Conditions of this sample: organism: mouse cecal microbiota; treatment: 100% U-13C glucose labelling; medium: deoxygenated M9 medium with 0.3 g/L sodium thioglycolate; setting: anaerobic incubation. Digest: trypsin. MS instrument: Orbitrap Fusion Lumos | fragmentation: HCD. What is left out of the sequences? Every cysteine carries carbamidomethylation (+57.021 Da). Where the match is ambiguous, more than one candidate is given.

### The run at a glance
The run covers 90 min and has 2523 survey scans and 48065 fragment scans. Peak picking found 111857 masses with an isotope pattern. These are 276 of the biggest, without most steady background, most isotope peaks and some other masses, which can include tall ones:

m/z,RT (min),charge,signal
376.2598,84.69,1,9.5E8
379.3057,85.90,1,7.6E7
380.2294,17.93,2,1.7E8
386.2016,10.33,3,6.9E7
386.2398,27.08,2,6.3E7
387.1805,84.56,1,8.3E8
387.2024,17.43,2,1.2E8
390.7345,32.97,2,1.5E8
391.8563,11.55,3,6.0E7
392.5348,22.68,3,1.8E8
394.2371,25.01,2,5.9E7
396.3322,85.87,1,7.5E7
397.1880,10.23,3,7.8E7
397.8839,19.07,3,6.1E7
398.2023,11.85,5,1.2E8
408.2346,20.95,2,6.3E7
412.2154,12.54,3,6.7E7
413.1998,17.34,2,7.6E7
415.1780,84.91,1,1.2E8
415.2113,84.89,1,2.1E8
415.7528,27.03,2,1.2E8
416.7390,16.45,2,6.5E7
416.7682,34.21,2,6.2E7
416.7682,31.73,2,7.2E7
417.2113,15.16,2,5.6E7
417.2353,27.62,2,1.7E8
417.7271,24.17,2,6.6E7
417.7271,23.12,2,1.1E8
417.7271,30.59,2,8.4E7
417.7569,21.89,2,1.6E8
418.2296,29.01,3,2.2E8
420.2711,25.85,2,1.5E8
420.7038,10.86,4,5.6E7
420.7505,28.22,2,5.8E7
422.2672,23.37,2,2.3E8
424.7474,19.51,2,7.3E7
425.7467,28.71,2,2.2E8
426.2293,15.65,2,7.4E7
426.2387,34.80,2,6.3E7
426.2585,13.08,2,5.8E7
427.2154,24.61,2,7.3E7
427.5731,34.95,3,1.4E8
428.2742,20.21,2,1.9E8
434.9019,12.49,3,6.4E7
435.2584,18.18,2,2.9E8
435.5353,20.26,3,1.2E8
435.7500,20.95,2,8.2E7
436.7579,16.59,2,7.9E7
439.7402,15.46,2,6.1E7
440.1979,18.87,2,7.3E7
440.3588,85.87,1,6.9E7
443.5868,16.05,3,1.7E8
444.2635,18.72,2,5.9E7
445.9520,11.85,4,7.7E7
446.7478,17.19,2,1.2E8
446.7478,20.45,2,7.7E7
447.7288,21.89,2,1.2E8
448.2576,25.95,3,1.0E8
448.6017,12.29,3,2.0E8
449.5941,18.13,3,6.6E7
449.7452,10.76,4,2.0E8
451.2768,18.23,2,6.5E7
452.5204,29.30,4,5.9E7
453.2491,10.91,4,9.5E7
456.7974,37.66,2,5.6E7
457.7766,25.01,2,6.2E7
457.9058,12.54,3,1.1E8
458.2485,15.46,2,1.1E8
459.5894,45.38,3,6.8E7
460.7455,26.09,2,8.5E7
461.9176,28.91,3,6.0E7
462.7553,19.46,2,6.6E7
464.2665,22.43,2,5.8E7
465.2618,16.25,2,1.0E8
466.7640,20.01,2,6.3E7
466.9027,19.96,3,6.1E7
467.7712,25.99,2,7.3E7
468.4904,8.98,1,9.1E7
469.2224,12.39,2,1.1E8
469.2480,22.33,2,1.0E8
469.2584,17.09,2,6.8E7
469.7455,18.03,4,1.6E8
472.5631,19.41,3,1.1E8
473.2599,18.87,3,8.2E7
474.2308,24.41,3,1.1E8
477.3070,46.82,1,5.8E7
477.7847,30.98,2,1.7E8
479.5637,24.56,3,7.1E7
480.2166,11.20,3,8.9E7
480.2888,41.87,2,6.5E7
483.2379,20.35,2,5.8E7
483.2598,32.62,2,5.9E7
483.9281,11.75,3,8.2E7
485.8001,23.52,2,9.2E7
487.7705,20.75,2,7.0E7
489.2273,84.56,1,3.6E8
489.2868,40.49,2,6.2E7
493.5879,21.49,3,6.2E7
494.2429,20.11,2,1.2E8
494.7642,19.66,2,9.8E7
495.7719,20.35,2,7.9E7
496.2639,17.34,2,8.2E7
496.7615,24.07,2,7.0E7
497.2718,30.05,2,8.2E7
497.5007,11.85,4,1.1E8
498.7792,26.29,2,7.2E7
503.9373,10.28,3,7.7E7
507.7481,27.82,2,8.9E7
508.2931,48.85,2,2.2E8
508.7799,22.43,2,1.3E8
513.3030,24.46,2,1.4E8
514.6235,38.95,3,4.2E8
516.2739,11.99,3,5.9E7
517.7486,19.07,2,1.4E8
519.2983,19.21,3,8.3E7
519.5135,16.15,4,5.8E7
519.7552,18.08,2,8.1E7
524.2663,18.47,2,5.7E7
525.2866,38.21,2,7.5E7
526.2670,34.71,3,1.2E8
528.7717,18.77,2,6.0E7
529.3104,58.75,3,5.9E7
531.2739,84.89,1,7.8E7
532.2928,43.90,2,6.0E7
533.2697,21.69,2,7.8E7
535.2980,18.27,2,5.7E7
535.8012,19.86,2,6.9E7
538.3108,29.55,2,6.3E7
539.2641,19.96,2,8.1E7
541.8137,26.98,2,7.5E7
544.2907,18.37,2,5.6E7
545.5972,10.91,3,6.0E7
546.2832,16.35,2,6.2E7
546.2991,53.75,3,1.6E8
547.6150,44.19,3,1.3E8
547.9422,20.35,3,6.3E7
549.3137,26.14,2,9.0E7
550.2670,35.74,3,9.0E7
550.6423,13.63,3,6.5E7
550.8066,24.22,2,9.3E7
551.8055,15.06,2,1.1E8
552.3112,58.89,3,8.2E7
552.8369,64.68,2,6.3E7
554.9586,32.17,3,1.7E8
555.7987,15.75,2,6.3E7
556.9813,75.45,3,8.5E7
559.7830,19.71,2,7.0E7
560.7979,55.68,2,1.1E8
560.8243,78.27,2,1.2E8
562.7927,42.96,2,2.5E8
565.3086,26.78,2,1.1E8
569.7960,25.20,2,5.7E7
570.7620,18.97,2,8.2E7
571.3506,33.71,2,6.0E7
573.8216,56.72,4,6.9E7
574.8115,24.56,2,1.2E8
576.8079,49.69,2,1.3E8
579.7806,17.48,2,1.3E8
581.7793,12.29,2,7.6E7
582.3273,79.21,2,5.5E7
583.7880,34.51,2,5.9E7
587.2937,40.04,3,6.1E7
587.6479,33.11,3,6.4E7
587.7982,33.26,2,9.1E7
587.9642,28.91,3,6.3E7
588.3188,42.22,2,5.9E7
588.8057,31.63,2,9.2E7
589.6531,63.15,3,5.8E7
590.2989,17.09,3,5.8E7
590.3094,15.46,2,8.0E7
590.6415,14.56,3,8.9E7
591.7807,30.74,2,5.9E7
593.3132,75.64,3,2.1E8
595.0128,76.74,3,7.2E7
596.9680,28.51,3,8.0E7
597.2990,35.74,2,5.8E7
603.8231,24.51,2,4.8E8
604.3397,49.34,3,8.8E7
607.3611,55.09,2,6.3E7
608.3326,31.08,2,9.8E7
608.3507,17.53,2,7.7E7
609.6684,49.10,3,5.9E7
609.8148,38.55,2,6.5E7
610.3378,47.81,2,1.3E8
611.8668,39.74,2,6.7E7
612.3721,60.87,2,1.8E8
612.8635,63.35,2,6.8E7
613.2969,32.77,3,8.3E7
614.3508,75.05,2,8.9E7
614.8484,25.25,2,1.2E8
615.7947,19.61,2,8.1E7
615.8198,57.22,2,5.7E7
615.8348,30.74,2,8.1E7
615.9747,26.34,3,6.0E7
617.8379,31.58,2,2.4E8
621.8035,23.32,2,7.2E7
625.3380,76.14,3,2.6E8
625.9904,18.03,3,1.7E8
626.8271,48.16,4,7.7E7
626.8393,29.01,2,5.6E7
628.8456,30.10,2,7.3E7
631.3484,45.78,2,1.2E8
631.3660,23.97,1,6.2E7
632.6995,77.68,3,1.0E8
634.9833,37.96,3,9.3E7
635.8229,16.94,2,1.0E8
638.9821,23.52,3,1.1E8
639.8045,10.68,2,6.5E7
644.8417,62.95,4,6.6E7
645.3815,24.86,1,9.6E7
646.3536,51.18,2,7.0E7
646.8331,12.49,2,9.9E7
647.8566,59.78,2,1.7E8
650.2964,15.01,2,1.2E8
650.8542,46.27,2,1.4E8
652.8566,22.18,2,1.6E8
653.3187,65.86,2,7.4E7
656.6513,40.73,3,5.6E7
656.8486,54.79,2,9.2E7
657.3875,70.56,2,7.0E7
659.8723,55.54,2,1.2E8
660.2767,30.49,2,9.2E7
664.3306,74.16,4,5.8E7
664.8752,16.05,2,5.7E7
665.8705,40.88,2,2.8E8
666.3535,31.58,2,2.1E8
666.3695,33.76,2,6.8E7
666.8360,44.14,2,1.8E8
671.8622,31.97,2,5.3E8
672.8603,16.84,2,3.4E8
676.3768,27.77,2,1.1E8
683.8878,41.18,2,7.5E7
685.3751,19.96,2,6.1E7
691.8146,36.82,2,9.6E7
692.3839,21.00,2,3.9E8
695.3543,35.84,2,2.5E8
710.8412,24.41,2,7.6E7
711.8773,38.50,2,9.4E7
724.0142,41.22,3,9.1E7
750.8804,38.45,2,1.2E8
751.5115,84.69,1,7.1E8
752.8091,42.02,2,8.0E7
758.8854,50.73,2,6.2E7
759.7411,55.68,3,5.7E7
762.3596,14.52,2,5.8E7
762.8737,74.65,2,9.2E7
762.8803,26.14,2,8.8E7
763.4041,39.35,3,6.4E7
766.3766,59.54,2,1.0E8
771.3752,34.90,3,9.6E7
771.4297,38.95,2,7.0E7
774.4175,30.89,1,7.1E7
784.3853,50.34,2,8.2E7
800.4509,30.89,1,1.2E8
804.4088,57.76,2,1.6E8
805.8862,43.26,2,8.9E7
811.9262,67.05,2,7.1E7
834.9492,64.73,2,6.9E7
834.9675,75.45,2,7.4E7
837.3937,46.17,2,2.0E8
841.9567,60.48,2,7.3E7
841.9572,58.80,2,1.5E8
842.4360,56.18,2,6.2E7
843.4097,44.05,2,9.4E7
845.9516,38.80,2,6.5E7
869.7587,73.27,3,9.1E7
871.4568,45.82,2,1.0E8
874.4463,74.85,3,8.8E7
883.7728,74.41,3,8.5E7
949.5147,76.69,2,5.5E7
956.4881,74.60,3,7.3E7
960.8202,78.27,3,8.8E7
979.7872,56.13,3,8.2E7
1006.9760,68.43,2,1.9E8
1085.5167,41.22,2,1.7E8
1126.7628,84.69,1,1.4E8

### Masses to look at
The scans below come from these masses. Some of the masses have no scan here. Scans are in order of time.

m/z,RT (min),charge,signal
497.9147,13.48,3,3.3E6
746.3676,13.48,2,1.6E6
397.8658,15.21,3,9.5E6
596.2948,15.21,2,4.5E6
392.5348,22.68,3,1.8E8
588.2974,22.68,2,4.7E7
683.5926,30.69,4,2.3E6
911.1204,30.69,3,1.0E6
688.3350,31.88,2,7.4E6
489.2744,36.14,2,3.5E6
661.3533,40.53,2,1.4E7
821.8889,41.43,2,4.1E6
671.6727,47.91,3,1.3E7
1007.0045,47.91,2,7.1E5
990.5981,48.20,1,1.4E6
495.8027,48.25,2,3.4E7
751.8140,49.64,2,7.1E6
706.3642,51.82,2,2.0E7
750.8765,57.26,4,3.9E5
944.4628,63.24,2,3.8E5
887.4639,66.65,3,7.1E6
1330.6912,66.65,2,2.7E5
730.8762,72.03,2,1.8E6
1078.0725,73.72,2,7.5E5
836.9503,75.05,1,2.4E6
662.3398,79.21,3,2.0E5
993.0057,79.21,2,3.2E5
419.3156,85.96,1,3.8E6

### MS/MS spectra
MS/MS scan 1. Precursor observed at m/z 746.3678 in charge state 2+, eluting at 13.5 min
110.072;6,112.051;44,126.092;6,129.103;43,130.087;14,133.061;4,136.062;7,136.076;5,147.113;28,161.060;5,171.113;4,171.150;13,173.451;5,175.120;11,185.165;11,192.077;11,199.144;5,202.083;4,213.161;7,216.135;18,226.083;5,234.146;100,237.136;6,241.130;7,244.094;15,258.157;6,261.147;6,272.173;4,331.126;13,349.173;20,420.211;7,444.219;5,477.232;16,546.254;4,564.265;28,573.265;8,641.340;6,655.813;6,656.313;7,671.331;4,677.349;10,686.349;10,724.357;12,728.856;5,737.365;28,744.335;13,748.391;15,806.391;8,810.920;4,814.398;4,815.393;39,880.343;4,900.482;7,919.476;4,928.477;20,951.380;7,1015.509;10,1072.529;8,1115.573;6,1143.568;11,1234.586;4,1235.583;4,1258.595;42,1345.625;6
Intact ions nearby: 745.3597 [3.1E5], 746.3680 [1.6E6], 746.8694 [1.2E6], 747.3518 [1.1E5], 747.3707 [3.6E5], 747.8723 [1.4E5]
Sequences that fit:
1. TRGEEIEISGADSK (prob. 0.99)
Explained peaks:
y1-H2O	129.103
y1-NH3	130.087
y1	147.113
y2-H2O	216.135
y2	234.146
b2-NH3	241.130
internal GAD	244.094
b2	258.157
internal SGAD	331.126
y3	349.173
y4	420.211
b4	444.219
y5	477.232
y6-H2O	546.254
y6	564.265
b5	573.265
y7	677.349
b6	686.349
p-H2O^2+	737.365
y8	806.391
b7	815.393
a8	900.482
y9	919.476
b8	928.477
b9	1015.509
b10	1072.529
a11	1115.573
b11	1143.568
y12	1234.586
y12 isotope	1235.583
b12	1258.595
b13	1345.625

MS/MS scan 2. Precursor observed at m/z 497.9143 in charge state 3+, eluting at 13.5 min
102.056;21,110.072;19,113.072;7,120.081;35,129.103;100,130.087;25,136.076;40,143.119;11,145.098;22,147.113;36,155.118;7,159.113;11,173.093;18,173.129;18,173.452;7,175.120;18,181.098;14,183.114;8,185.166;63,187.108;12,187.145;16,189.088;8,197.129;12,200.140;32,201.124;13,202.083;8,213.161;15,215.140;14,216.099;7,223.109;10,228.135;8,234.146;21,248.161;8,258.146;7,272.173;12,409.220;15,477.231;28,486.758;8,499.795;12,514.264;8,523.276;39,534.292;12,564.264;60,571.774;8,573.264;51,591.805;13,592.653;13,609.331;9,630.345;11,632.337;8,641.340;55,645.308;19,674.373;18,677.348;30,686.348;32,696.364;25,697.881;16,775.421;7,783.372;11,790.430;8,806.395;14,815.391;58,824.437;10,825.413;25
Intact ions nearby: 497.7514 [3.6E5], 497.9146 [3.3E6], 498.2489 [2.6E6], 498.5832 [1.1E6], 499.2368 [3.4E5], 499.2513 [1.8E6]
Same neutral mass as scan 1, in a different charge state and at about the same time. Recurring here: scan 1's b6, b7, y1, y2, y5, y6, y7 and y8.
Sequences that fit:
1. TRGEEIEISGADSK (prob. 0.99)
Explained peaks:
Imm-E	102.056
y1-H2O	129.103
y1-NH3	130.087
y1	147.113
internal SGA	216.099
y2	234.146
internal ISG	258.146
y5	477.231
y6	564.264
b5	573.264
y7	677.348
b6	686.348
y8	806.395
b7	815.391

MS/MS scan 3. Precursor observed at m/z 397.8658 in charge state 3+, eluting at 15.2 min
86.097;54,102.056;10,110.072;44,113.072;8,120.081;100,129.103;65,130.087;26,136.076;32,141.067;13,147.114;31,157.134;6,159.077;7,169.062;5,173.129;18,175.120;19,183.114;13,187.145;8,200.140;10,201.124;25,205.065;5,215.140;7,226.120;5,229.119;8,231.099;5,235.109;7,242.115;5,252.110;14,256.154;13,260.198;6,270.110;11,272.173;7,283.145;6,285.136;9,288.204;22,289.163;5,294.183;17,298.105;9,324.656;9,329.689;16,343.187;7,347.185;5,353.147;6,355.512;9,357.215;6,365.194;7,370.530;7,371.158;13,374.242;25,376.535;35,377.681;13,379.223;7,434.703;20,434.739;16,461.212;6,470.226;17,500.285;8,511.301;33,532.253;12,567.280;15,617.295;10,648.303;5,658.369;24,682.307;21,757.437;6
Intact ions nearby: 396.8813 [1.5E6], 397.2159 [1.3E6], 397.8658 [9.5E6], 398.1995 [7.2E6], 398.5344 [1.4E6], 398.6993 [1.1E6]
Sequences that fit:
1. M[Oxidation]GTEVFHNLK (prob. 0.99)
Explained peaks:
Imm-L/I	86.097
Imm-E	102.056
Imm-H	110.072
Imm-F	120.081
y1-H2O	129.103
y1-NH3	130.087
b2-CH4SO	141.067
y1	147.114
internal GT	159.077
internal EV-CO	201.124
b2	205.065
internal EV	229.119
internal TE	231.099
b3-CH4SO	242.115
internal HN	252.110
y4^2+	256.154
y2	260.198
internal FH	285.136
y5^2+	329.689
y3-NH3	357.215
internal HNL	365.194
b4-CH4SO	371.158
y3	374.242
p-CH4SO^3+	376.535
y6^2+	379.223
y7-H2O^2+	434.739
b5-CH4SO	470.226
y4	511.301
b6-CH4SO	617.295
y5	658.369
y6	757.437

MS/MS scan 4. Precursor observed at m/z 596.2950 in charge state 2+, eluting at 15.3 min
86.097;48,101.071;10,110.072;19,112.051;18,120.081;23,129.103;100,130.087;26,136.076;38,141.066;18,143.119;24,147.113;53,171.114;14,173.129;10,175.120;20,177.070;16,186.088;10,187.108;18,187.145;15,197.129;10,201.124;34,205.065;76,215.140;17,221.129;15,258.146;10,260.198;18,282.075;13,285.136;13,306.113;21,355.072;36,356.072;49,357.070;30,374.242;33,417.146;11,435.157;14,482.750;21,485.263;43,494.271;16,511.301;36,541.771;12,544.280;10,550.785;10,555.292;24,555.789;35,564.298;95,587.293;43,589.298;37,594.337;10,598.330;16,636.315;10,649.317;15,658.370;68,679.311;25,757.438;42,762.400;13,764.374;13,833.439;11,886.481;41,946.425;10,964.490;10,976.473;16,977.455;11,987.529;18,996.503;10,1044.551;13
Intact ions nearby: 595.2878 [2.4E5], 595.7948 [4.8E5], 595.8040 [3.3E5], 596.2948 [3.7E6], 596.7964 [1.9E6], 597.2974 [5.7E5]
The same neutral mass as scan 3, at another charge and at about the same time. Recurring here: scan 3's b2, y1, y2, y3, y4, y5 and y6.
Sequences that fit:
1. M[Oxidation]GTEVFHNLK (prob. 0.99)
Explained peaks:
Imm-L/I	86.097
Imm-H	110.072
Imm-F	120.081
y1-H2O	129.103
y1-NH3	130.087
b2-CH4SO	141.066
y1	147.113
a2	177.070
b2	205.065
y2	260.198
internal FH	285.136
b3	306.113
y3	374.242
b4-H2O	417.146
b4	435.157
y8-H2O^2+	485.263
y8^2+	494.271
y4	511.301
p-CH4SO^2+	564.298
p-H2O^2+	587.293
y5	658.370
y6	757.438
y7	886.481
y8	987.529
y9	1044.551

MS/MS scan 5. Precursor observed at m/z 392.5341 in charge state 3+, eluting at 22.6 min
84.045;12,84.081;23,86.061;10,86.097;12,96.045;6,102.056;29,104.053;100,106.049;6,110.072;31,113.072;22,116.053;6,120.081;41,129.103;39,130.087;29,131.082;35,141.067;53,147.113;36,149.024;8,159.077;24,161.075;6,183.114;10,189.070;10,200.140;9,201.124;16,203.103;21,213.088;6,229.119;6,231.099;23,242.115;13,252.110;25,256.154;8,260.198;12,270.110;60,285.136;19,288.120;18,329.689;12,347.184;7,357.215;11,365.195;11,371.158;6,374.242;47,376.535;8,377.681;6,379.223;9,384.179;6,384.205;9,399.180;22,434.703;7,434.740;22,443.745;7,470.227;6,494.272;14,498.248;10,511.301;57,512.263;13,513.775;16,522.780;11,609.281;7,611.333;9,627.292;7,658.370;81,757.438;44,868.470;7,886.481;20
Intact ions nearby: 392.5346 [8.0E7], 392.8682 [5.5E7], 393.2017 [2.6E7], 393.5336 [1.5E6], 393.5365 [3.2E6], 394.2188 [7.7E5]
Compared with scan 4, the neutral mass is about 15.99 Da lighter. Shared peaks include scan 4's y1, y2, y3, y4, y5, y6, y7 and y8^2+. Moved by the same mass: scan 4's b2 to 189.070.
Sequences that fit:
1. MGTEVFHNLK (prob. 0.99)
Explained peaks:
Imm-E-H2O	84.045
Imm-K-NH3	84.081
Imm-L/I	86.097
Imm-E	102.056
Imm-M	104.053
Imm-H	110.072
Imm-F	120.081
y1-H2O	129.103
y1-NH3	130.087
internal GT-CO	131.082
internal GT-H2O	141.067
y1	147.113
internal GT	159.077
a2	161.075
b2	189.070
internal EV-CO	201.124
internal TE-CO	203.103
internal TE-H2O	213.088
internal EV	229.119
internal TE	231.099
internal HN	252.110
y4^2+	256.154
y2	260.198
internal GTE-H2O	270.110
internal FH	285.136
internal GTE	288.120
y5^2+	329.689
y3-NH3	357.215
internal HNL	365.195
y3	374.242
y6^2+	379.223
internal VFH	384.205
internal FHN	399.180
y7-H2O^2+	434.740
y7^2+	443.745
y8^2+	494.272
internal VFHN	498.248
y4	511.301
internal FHNL	512.263
y9-H2O^2+	513.775
y9^2+	522.780
y5	658.370
y6	757.438
y7-H2O	868.470
y7	886.481

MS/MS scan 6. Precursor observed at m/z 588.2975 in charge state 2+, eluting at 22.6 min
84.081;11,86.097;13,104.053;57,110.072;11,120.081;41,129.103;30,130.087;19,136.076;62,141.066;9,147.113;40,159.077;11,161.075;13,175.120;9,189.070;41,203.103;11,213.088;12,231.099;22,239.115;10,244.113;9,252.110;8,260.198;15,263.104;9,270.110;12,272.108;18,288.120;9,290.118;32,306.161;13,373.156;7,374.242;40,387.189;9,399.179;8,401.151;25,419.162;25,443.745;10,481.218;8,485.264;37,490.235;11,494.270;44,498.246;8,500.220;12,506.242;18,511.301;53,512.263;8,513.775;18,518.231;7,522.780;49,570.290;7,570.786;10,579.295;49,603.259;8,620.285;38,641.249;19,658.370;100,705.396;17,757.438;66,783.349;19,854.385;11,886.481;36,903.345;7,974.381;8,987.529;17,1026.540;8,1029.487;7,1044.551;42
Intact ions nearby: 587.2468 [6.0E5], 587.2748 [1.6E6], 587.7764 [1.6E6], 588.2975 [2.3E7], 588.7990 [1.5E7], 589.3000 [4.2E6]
The same neutral mass as scan 5, at another charge and at about the same time. Shared peaks include that scan's y3, y4, y5, y6, y7, y7^2+, y8^2+ and y9^2+.
Sequences that fit:
1. MGTEVFHNLK (prob. 0.99)
Explained peaks:
Imm-K-NH3	84.081
Imm-L/I	86.097
Imm-M	104.053
Imm-H	110.072
Imm-F	120.081
y1-H2O	129.103
y1-NH3	130.087
internal GT-H2O	141.066
y1	147.113
internal GT	159.077
a2	161.075
b2	189.070
internal TE-CO	203.103
internal TE-H2O	213.088
internal TE	231.099
internal HN	252.110
y2	260.198
internal GTE-H2O	270.110
b3-H2O	272.108
internal GTE	288.120
b3	290.118
y3	374.242
internal GTEV	387.189
internal FHN	399.179
b4-H2O	401.151
b4	419.162
y7^2+	443.745
y8-H2O^2+	485.264
a5	490.235
y8^2+	494.270
internal VFHN	498.246
b5-H2O	500.220
b9-H2O^2+	506.242
y4	511.301
internal FHNL	512.263
y9-H2O^2+	513.775
b5	518.231
y9^2+	522.780
p-H2O^2+	579.295
y5	658.370
y6	757.438
y7	886.481
y8	987.529
y9-H2O	1026.540
b9	1029.487
y9	1044.551

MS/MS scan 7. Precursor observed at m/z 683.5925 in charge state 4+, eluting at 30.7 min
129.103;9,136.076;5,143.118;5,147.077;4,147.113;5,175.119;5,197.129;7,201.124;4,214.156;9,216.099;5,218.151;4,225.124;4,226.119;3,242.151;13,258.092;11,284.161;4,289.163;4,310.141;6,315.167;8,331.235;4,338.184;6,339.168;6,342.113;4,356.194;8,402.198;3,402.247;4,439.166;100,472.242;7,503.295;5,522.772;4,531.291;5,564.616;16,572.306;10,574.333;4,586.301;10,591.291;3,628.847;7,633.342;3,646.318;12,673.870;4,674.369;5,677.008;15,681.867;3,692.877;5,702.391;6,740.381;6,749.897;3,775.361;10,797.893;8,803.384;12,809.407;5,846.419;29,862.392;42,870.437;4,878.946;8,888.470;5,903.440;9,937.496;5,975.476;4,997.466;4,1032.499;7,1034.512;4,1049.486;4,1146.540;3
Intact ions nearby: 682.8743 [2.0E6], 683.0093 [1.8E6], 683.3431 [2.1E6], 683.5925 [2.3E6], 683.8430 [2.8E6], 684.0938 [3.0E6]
Sequences that fit:
1. DKASGKEQSIVIQNSNGLSEDEINR (prob. 0.99)
Explained peaks:
y1	175.119
internal ASG	216.099
b2-H2O	226.119
y2	289.163
b3	315.167
internal IQN	356.194
b4	402.198
y3	402.247
b10^2+	522.772
y4	531.291
b11^2+	572.306
b17^3+	586.301
b12^2+	628.847
y5	646.318
b13^2+	692.877
b14^2+	749.897
y6	775.361
y7	862.392
b17-NH3^2+	870.437
b17^2+	878.946
y8	975.476
y9	1032.499
b20-H2O^2+	1034.512
y10	1146.540

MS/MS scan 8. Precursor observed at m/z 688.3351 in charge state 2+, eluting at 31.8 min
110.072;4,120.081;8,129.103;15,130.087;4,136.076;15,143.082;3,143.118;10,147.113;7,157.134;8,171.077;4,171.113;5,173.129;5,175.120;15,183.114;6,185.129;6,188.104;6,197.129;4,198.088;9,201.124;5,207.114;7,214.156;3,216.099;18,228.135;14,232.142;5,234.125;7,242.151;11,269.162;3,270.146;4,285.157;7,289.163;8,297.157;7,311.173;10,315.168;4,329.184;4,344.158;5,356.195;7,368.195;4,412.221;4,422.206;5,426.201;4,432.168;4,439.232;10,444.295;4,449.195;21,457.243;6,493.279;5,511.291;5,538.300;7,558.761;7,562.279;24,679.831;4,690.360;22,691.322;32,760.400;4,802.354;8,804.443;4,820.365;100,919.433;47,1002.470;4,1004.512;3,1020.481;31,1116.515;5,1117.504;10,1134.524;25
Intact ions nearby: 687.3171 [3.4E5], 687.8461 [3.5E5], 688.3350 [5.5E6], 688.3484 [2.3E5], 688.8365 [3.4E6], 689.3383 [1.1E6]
Sequences that fit:
1. AGINTVEELCNR (prob. 0.99)
Explained peaks:
internal GI-CO	143.118
internal GI	171.113
internal TV-CO	173.129
y1	175.120
internal TV-H2O	183.114
internal NT-CO	188.104
internal NT-H2O	198.088
internal TV	201.124
a3	214.156
internal NT	216.099
internal IN	228.135
b3	242.151
internal GIN	285.157
y2	289.163
internal NTV-H2O	297.157
internal INT-H2O	311.173
internal NTV	315.168
internal INT	329.184
b4	356.195
y3-NH3	432.168
b5-H2O	439.232
y3	449.195
b5	457.243
b6-H2O	538.300
y9-H2O^2+	558.761
y4	562.279
p-NH3^2+	679.831
y5	691.322
y6-H2O	802.354
y6	820.365
y7	919.433
y8-H2O	1002.470
y8	1020.481
y9-H2O	1116.515
y9-NH3	1117.504
y9	1134.524

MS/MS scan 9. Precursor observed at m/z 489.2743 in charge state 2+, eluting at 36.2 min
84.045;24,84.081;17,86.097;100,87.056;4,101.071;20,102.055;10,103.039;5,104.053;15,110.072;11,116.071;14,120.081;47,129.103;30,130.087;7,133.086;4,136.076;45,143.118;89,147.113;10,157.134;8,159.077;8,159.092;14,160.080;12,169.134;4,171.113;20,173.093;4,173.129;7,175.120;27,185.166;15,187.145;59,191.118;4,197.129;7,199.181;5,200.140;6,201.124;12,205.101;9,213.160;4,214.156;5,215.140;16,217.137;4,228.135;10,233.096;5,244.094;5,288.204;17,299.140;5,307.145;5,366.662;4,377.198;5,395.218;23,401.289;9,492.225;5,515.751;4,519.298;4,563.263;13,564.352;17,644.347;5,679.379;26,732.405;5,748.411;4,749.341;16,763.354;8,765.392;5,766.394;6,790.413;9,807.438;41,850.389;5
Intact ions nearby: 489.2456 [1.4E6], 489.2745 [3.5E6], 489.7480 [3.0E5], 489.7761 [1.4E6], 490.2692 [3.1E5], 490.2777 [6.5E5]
Sequences that fit:
1. AVQDYLLR (prob. 0.99)
Explained peaks:
Imm-Q-NH3	84.045
Imm-L/I	86.097
Imm-Q	101.071
Imm-Y	136.076
a2	143.118
b2	171.113
y1	175.120
internal VQ-CO	200.140
internal VQ	228.135
internal QD	244.094
y2	288.204
y6-H2O^2+	395.218
y3	401.289
y4	564.352
y5	679.379
y6-NH3	790.413
y6	807.438

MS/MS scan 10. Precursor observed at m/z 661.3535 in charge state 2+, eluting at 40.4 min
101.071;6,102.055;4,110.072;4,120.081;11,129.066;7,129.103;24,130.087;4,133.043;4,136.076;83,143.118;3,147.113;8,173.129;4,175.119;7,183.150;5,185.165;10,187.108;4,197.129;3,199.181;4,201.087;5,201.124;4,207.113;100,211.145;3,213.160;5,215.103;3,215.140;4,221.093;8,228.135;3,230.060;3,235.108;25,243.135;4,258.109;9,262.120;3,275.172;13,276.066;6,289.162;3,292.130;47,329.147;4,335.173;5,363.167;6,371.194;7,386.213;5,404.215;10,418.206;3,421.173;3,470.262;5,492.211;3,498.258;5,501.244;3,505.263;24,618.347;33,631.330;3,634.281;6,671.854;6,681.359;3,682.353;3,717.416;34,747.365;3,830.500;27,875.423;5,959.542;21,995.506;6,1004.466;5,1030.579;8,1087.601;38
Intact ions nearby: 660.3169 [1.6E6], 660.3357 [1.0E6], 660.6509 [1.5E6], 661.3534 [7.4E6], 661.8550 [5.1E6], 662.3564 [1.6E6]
Sequences that fit:
1. AYGAELVLTEGAK (prob. 0.50)
2. AYGAEIVLTEGAK (prob. 0.50)
Explained peaks (first sequence):
internal GA-CO	101.071
Imm-E	102.055
internal GA	129.066
y1-H2O	129.103
y1-NH3	130.087
Imm-Y	136.076
y1	147.113
internal LV-CO	185.165
internal LT-H2O	197.129
internal AE	201.087
y2-NH3	201.124
a2	207.113
internal LV	213.160
internal LT	215.140
internal YG	221.093
b2	235.108
internal EL	243.135
internal GAE	258.109
y3	275.172
b3	292.130
a4	335.173
b4	363.167
internal GAEL	371.194
y4	404.215
internal YGAE	421.173
b5	492.211
y5	505.263
y6	618.347
y7	717.416
y8	830.500
y9	959.542
y10	1030.579
y11	1087.601

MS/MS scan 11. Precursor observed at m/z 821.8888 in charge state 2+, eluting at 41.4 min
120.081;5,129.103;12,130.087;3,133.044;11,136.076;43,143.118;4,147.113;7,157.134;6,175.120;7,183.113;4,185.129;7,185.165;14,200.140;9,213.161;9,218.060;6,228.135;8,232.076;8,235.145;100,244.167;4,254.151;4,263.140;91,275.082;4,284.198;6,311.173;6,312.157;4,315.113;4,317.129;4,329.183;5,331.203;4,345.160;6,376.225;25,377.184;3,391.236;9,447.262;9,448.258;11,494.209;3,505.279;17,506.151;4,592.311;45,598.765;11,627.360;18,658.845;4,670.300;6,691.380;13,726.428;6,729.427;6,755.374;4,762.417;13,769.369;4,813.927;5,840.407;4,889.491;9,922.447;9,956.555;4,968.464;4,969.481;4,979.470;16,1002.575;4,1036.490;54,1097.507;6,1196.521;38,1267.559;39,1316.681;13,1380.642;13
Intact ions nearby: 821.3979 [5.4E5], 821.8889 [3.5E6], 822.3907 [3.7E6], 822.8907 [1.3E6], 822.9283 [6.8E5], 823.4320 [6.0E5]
Sequences that fit:
1. YVIACGGCAVSGGPFK (prob. 0.99)
Explained peaks:
Imm-F	120.081
y1-H2O	129.103
y1-NH3	130.087
Imm-C(cam)	133.044
Imm-Y	136.076
y1	147.113
internal IA-CO	157.134
internal IA	185.129
internal VI-CO	185.165
internal VI	213.161
internal CG	218.060
internal AC	232.076
a2	235.145
b2	263.140
internal CGG	275.082
internal VIA	284.198
internal IAC	345.160
b3	376.225
y3	391.236
b4	447.262
y4	448.258
y5	505.279
y6	592.311
y12^2+	598.765
y7	691.380
y8	762.417
y9	922.447
y10	979.470
y11	1036.490
y12	1196.521
y13	1267.559
y14	1380.642

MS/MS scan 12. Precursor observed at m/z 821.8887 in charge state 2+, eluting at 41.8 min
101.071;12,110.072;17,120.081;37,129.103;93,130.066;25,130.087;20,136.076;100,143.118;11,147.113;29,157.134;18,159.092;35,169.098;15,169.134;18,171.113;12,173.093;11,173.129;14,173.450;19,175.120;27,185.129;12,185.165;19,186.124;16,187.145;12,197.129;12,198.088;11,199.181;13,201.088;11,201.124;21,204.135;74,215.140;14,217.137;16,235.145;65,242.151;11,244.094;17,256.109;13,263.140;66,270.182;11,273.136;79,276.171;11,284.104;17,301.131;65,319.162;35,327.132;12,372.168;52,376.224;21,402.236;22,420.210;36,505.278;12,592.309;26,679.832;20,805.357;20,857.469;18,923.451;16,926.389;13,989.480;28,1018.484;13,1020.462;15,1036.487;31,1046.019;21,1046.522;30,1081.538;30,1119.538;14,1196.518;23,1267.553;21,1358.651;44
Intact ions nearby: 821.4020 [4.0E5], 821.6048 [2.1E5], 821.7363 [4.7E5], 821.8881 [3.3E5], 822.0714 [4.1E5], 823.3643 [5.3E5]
Same precursor as scan 11 and at about the same time. Recurring here: that scan's b2, b3, y1, y5, y6, y11, y12 and y13.
Sequences that fit:
1. YVIACGGCAVSGGPFK (prob. 0.90)
Explained peaks:
Imm-F	120.081
y1-H2O	129.103
y1-NH3	130.087
Imm-Y	136.076
y1	147.113
a2	235.145
b2	263.140
y2-H2O	276.171
b3	376.224
y5	505.278
y6	592.309
y11-H2O	1018.484
y11	1036.487
y12	1196.518
y13	1267.553

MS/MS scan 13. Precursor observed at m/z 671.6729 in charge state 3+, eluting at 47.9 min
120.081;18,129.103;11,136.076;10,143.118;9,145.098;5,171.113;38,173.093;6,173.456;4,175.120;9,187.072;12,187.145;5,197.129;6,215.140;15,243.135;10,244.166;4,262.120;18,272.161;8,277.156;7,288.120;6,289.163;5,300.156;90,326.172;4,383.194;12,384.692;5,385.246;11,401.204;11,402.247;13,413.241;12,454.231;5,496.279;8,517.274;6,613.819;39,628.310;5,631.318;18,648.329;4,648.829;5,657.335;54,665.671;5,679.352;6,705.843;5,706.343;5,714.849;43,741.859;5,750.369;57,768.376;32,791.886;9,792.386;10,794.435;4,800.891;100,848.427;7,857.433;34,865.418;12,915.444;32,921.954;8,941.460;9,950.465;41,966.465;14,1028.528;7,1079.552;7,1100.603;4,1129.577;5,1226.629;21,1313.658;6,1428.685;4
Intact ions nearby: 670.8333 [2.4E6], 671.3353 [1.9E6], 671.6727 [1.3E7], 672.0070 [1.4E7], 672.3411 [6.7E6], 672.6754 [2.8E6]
Sequences that fit:
1. IGELTADSPTLFHNDINR (prob. 0.99)
Explained peaks:
Imm-F	120.081
a2	143.118
internal TA-CO	145.098
b2	171.113
internal TA	173.093
y1	175.120
internal GE	187.072
internal LT-CO	187.145
internal LT-H2O	197.129
internal LT	215.140
internal EL	243.135
a3	272.161
internal TAD	288.120
y2	289.163
b3	300.156
y6^2+	384.692
a4	385.246
internal GELT	401.204
y3	402.247
b4	413.241
b5-H2O	496.279
y4	517.274
y10^2+	613.819
y5	631.318
y11-H2O^2+	648.329
y11-NH3^2+	648.829
y11^2+	657.335
p-H2O^3+	665.671
y12-H2O^2+	705.843
y12-H2O^2+ isotope	706.343
y12^2+	714.849
y13-NH3^2+	741.859
y13^2+	750.369
y6	768.376
y14-H2O^2+	791.886
y14-H2O^2+ isotope	792.386
y14^2+	800.891
y15-H2O^2+	848.427
y15^2+	857.433
y7	915.444
y16^2+	921.954
y17-H2O^2+	941.460
y17^2+	950.465
y8	1028.528
y9	1129.577
y10	1226.629
y11	1313.658
y12	1428.685

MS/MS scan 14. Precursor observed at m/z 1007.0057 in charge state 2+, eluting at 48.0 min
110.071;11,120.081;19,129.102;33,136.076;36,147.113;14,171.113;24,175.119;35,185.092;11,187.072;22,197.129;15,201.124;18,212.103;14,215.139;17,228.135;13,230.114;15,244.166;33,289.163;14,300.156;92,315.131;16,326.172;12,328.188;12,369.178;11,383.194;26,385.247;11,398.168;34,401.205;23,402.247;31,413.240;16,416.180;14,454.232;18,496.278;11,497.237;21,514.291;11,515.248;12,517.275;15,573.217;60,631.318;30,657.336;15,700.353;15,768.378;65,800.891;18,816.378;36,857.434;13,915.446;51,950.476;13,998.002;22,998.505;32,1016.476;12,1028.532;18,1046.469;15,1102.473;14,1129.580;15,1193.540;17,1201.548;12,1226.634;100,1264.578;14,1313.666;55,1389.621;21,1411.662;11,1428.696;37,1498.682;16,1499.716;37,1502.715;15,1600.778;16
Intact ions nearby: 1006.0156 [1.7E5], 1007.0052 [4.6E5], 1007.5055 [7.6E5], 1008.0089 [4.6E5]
The same neutral mass as scan 13, at another charge and at about the same time. Shared peaks include that scan's y8, y9, y10, y11, y11^2+, y12, y14^2+ and y15^2+.
Sequences that fit:
1. IGELTADSPTLFHNDINR (prob. 0.99)
Explained peaks:
Imm-H	110.071
Imm-F	120.081
b2	171.113
y1	175.119
internal SP	185.092
internal GE	187.072
internal LT-H2O	197.129
internal LT	215.139
internal IN	228.135
y2	289.163
b3	300.156
a4	385.247
internal GELT	401.205
y3	402.247
b4	413.240
b5-H2O	496.278
b5	514.291
y4	517.275
y5	631.318
y11^2+	657.336
b7	700.353
y6	768.378
y14^2+	800.891
y15^2+	857.434
y7	915.446
p-H2O^2+	998.002
p-NH3^2+	998.505
y8	1028.532
y9	1129.580
y10	1226.634
y11	1313.666
y12-NH3	1411.662
y12	1428.696
y13	1499.716
y14	1600.778

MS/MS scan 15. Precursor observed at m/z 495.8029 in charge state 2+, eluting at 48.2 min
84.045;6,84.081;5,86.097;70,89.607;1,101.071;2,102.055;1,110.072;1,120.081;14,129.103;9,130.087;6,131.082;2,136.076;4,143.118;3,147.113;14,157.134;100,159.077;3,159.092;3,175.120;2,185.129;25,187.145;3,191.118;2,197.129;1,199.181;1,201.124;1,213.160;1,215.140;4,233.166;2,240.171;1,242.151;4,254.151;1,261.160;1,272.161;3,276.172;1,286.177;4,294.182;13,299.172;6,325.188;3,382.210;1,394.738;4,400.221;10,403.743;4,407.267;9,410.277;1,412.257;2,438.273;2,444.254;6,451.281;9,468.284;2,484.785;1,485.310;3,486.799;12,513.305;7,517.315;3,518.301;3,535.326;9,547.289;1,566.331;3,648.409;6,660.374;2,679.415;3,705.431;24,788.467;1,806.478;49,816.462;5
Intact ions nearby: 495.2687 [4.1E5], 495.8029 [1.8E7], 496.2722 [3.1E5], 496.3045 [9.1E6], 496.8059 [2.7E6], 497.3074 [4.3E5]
Sequences that fit:
1. SALAIQLFK (prob. 0.99)
Explained peaks:
Imm-Q-NH3	84.045
Imm-K-NH3	84.081
Imm-L/I	86.097
Imm-Q	101.071
Imm-F	120.081
y1-H2O	129.103
y1-NH3	130.087
a2	131.082
y1	147.113
b2	159.077
b3-H2O	254.151
b3	272.161
y2-H2O	276.172
y2	294.182
b4-H2O	325.188
y3	407.267
b5-H2O	438.273
p-H2O^2+	486.799
y4-H2O	517.315
y4-NH3	518.301
y4	535.326
b6-H2O	566.331
y5	648.409
b7-H2O	679.415

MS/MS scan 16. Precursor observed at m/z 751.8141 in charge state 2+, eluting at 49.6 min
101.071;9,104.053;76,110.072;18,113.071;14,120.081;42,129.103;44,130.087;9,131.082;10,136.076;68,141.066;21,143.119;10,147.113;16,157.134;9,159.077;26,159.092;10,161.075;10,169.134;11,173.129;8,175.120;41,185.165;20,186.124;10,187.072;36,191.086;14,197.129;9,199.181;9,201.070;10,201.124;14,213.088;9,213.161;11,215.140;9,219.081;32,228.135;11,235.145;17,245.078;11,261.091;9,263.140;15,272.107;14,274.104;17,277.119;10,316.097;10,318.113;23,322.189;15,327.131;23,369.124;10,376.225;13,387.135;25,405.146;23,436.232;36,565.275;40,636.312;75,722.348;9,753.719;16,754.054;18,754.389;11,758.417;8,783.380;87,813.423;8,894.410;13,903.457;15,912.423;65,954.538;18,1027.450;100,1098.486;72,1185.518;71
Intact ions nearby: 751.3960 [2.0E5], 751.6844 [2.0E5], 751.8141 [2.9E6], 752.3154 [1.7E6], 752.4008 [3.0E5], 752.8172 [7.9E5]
Sequences that fit:
1. ADMSADEFAENFR (prob. 0.99)
Explained peaks:
Imm-M	104.053
Imm-F	120.081
a2	159.077
y1	175.120
b2	187.072
internal MS-CO	191.086
internal MS-H2O	201.070
internal MS	219.081
internal DE	245.078
internal SAD	274.104
internal EF	277.119
b3	318.113
y2	322.189
b4-H2O	387.135
b4	405.146
y3	436.232
y4	565.275
y5	636.312
y6	783.380
y7-H2O	894.410
y7	912.423
y8	1027.450
y9	1098.486
y10	1185.518

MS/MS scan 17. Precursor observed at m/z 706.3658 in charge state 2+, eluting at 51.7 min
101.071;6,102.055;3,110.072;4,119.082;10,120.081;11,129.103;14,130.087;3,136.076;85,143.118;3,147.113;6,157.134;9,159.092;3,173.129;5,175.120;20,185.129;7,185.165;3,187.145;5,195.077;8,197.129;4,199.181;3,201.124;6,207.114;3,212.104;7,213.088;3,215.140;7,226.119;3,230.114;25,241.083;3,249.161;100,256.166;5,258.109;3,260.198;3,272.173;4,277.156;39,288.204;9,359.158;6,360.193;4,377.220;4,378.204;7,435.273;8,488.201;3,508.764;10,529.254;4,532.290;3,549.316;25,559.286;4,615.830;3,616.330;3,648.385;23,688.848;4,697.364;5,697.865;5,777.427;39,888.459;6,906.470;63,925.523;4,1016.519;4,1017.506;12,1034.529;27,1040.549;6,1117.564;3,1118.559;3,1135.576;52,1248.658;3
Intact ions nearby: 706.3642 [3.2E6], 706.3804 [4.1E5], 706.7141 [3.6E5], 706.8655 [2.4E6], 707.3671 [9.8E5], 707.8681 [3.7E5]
Sequences that fit:
1. YLTQEEVNFLR (prob. 0.99)
Explained peaks:
Imm-Q	101.071
Imm-E	102.055
Imm-F	120.081
Imm-Y	136.076
y1	175.120
internal LT-CO	187.145
internal LT-H2O	197.129
internal TQ-H2O	212.104
internal LT	215.140
internal TQ	230.114
a2	249.161
internal QE	258.109
b2	277.156
y2	288.204
internal TQE	359.158
b3-H2O	360.193
b3	378.204
y3	435.273
internal TQEE	488.201
y8-H2O^2+	508.764
y4-NH3	532.290
y4	549.316
y9-H2O^2+	559.286
y10-H2O^2+	615.830
y10-H2O^2+ isotope	616.330
y5	648.385
p-H2O^2+	697.364
p-H2O^2+ isotope	697.865
y6	777.427
y7-H2O	888.459
y7	906.470
y8-H2O	1016.519
y8-NH3	1017.506
y8	1034.529
y9-H2O	1117.564
y9-NH3	1118.559
y9	1135.576
y10	1248.658

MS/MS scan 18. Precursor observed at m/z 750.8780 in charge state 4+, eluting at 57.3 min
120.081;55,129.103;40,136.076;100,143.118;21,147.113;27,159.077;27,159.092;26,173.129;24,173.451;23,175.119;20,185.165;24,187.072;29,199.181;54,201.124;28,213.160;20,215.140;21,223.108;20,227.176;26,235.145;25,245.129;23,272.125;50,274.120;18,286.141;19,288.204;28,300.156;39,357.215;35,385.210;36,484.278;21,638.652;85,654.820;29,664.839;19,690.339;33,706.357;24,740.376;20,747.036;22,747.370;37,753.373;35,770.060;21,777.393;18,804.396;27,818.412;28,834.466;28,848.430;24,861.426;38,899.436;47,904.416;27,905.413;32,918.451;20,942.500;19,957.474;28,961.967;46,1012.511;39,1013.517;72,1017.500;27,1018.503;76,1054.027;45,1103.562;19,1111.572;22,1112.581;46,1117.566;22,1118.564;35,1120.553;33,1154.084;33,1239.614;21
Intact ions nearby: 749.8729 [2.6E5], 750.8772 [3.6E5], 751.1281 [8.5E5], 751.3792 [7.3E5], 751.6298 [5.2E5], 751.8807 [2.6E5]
Sequences that fit:
1. YSTTAGITVALSDIEVAPNKEQHVDEGR (prob. 0.90)
Explained peaks:
Imm-Y	136.076
y1	175.119
a2	223.108
internal EVA	300.156
y11^2+	654.820
y12^2+	690.339
y14^2+	804.396
y16^2+	918.451
y17^2+	961.967
y18^2+	1018.503
y19^2+	1054.027
y20^2+	1103.562
y21^2+	1154.084

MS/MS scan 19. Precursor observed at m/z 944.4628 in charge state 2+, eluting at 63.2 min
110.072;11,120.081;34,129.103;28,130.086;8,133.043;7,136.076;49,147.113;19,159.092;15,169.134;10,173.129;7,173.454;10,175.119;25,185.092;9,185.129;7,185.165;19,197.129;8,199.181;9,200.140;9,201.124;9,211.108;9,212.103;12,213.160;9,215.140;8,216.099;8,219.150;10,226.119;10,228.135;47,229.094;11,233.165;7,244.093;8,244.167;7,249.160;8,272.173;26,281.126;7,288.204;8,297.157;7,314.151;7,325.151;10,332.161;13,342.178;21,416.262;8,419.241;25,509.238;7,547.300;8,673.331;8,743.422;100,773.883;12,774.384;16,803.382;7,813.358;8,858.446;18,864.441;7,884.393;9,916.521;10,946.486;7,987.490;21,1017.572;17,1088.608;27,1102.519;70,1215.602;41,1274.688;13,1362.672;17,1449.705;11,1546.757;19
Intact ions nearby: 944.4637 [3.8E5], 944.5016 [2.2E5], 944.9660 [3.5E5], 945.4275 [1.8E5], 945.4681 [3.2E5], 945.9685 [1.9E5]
Sequences that fit:
1. INNPSFIDEDPVQFPR (prob. 0.99)
Explained peaks:
Imm-F	120.081
internal PV-CO	169.134
y1	175.119
internal PS	185.092
internal PV	197.129
a2	200.140
b2-NH3	211.108
internal NP	212.103
b2	228.135
internal NN	229.094
y2	272.173
internal PSF-H2O	314.151
b3-NH3	325.151
internal PSF	332.161
b3	342.178
y3	419.241
b5-NH3	509.238
y4	547.300
b6	673.331
y6	743.422
y13^2+	773.883
y13^2+ isotope	774.384
y7	858.446
y8	987.490
y9	1102.519
y10	1215.602
y11	1362.672
y12	1449.705
y13	1546.757
Probable second peptide in the scan: VLGGADTWATSQTLAGAIR [z=2] - b2 213.160, y2 288.204, y4 416.262, y9 916.521, y10 1017.572, y11 1088.608, y12 1274.688

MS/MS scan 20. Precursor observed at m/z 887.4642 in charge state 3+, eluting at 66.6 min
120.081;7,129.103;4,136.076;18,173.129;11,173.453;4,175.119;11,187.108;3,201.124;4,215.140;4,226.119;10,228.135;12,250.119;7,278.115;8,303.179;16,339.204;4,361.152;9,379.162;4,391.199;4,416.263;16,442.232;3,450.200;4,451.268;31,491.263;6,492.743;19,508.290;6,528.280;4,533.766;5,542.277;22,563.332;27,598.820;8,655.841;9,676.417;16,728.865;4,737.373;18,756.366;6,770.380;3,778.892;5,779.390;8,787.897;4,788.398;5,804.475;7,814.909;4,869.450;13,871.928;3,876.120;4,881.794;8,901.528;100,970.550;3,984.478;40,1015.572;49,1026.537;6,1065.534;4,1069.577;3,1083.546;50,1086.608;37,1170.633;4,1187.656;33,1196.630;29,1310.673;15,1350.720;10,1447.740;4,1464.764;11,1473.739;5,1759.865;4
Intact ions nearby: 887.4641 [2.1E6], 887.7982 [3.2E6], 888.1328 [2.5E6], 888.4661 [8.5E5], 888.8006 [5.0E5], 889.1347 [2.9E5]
Sequences that fit:
1. ELRNENIDVINYTANPQLFIQR (prob. 0.99)
Explained peaks:
Imm-F	120.081
Imm-Y	136.076
y1	175.119
a2	215.140
internal PQ	226.119
internal NI	228.135
internal NY-CO	250.119
internal NY	278.115
y2	303.179
internal PQL	339.204
internal NYT-H2O	361.152
internal NYT	379.162
internal INY	391.199
y3	416.263
internal NIDV	442.232
internal NYTA	450.200
y7^2+	451.268
b8^2+	492.743
y8^2+	508.290
b9-NH3^2+	533.766
b9^2+	542.277
y4	563.332
b10^2+	598.820
b11^2+	655.841
y5	676.417
b12-NH3^2+	728.865
b12^2+	737.373
b6	756.366
b13-H2O^2+	778.892
b13-NH3^2+	779.390
b13^2+	787.897
b13^2+ isotope	788.398
y6	804.475
b14-NH3^2+	814.909
b7	869.450
b15-NH3^2+	871.928
p-NH3^3+	881.794
y7	901.528
b8	984.478
y8	1015.572
b9-H2O	1065.534
y9-NH3	1069.577
b9	1083.546
y9	1086.608
y10-NH3	1170.633
y10	1187.656
b10	1196.630
b11	1310.673
y11	1350.720
y12-NH3	1447.740
y12	1464.764
b12	1473.739
b15	1759.865

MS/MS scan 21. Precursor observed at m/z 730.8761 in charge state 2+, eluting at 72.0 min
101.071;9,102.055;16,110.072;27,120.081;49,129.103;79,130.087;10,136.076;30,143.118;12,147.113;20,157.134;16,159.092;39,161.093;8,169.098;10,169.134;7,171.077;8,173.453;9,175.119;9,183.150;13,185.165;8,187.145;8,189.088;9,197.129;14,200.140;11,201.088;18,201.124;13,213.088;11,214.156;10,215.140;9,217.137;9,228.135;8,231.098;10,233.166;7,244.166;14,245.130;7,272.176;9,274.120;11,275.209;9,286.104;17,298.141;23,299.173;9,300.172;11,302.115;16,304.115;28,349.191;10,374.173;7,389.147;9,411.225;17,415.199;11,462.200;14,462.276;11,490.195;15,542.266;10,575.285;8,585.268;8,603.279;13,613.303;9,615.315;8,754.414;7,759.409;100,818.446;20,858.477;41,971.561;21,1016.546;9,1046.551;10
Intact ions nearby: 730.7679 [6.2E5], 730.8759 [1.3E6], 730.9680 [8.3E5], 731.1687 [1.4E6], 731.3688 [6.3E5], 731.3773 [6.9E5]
Sequences that fit:
1. TSDWLVPAELMAK (prob. 0.99)
Explained peaks:
Imm-E	102.055
y1-H2O	129.103
y1-NH3	130.087
y1	147.113
Imm-W	159.092
a2	161.093
b2-H2O	171.077
b2	189.088
y2-H2O	200.140
y2-NH3	201.124
b3-H2O	286.104
internal PAE	298.141
b3	304.115
y3	349.191
internal ELM	374.173
internal SDW	389.147
internal PAEL	411.225
internal DWL	415.199
a4	462.200
y4	462.276
b4	490.195
internal PAELM	542.266
a5	575.285
b5-H2O	585.268
b5	603.279
internal PAELMA	613.303
y7	759.409
y8	858.477
y9	971.561

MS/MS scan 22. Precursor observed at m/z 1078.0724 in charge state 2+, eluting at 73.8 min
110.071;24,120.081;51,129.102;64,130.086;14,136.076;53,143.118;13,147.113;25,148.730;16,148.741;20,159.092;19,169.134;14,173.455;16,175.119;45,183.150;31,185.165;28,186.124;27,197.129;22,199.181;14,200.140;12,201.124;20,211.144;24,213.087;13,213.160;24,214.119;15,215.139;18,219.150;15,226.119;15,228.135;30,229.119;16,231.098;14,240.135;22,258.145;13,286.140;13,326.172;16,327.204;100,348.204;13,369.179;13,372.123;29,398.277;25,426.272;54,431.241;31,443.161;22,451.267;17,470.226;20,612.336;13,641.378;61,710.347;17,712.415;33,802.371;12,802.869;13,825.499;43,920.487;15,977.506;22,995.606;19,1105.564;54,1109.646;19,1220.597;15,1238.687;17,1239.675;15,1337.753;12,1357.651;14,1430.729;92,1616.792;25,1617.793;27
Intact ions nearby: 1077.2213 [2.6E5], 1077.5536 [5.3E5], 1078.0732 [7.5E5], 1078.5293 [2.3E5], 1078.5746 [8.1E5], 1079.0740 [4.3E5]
Sequences that fit:
1. VINVLGEPIDGAGPISGDLYR (prob. 0.99)
Explained peaks:
Imm-Y	136.076
y1	175.119
a2	185.165
b2	213.160
internal AGP	226.119
internal ISG-H2O	240.135
internal ISG	258.145
internal IDG	286.140
internal PID	326.172
b3	327.204
a4	398.277
b4	426.272
y3	451.267
internal PISGD	470.226
y6	710.347
y8	920.487
y9	977.506
y11	1105.564
y12	1220.597
y14	1430.729
y16	1616.792
y16 isotope	1617.793

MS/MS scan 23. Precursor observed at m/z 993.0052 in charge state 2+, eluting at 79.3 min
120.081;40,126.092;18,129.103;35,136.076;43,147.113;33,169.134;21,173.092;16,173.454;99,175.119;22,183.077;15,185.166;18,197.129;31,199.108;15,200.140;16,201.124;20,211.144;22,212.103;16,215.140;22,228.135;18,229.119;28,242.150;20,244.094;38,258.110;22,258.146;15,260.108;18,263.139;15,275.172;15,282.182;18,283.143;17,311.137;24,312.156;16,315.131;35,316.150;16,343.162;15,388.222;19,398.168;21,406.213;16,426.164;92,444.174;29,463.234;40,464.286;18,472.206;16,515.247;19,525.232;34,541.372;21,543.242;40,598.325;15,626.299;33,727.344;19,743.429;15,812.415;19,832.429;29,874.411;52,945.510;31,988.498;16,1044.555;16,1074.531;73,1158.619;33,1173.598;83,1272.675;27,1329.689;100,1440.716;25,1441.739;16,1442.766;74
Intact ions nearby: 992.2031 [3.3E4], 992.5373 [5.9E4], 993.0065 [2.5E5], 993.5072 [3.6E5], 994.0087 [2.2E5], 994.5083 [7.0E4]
Sequences that fit:
1. EAGADVLGVVSIFTYGMQK (prob. 0.99)
Explained peaks:
Imm-F	120.081
y1-H2O	129.103
Imm-Y	136.076
y1	147.113
a2	173.092
b2-H2O	183.077
internal SI	201.124
internal GAD	244.094
b3	258.110
y2-NH3	258.146
internal MQ	260.108
y2	275.172
b4-H2O	311.137
internal AGAD	315.131
internal GADV	343.162
y3	406.213
b5-H2O	426.164
b5	444.174
y4	463.234
a6	515.247
b6-H2O	525.232
b6	543.242
y5	626.299
y6	727.344
b9	812.415
y7	874.411
y9	1074.531
y10	1173.598
y11	1272.675
y12	1329.689
y13	1442.766

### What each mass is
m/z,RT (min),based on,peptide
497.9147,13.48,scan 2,TRGEEIEISGADSK
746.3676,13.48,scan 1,TRGEEIEISGADSK
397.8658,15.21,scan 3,M[Oxidation]GTEVFHNLK
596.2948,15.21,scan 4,M[Oxidation]GTEVFHNLK
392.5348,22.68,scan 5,MGTEVFHNLK
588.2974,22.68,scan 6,MGTEVFHNLK
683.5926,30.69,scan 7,DKASGKEQSIVIQNSNGLSEDEINR
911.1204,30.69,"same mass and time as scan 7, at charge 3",DKASGKEQSIVIQNSNGLSEDEINR
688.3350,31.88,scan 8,AGINTVEELCNR
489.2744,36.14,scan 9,AVQDYLLR
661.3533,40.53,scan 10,AYGAELVLTEGAK (I or L uncertain)
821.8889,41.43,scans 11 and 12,YVIACGGCAVSGGPFK
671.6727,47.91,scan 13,IGELTADSPTLFHNDINR
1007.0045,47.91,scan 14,IGELTADSPTLFHNDINR
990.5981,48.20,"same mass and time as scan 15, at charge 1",SALAIQLFK
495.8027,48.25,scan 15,SALAIQLFK
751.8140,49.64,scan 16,ADMSADEFAENFR
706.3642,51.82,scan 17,YLTQEEVNFLR
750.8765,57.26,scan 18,YSTTAGITVALSDIEVAPNKEQHVDEGR
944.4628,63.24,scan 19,INNPSFIDEDPVQFPR
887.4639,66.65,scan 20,ELRNENIDVINYTANPQLFIQR
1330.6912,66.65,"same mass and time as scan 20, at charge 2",ELRNENIDVINYTANPQLFIQR
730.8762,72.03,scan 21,TSDWLVPAELMAK
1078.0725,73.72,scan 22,VINVLGEPIDGAGPISGDLYR
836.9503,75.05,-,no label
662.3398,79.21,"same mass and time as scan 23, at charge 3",EAGADVLGVVSIFTYGMQK
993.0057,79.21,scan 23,EAGADVLGVVSIFTYGMQK
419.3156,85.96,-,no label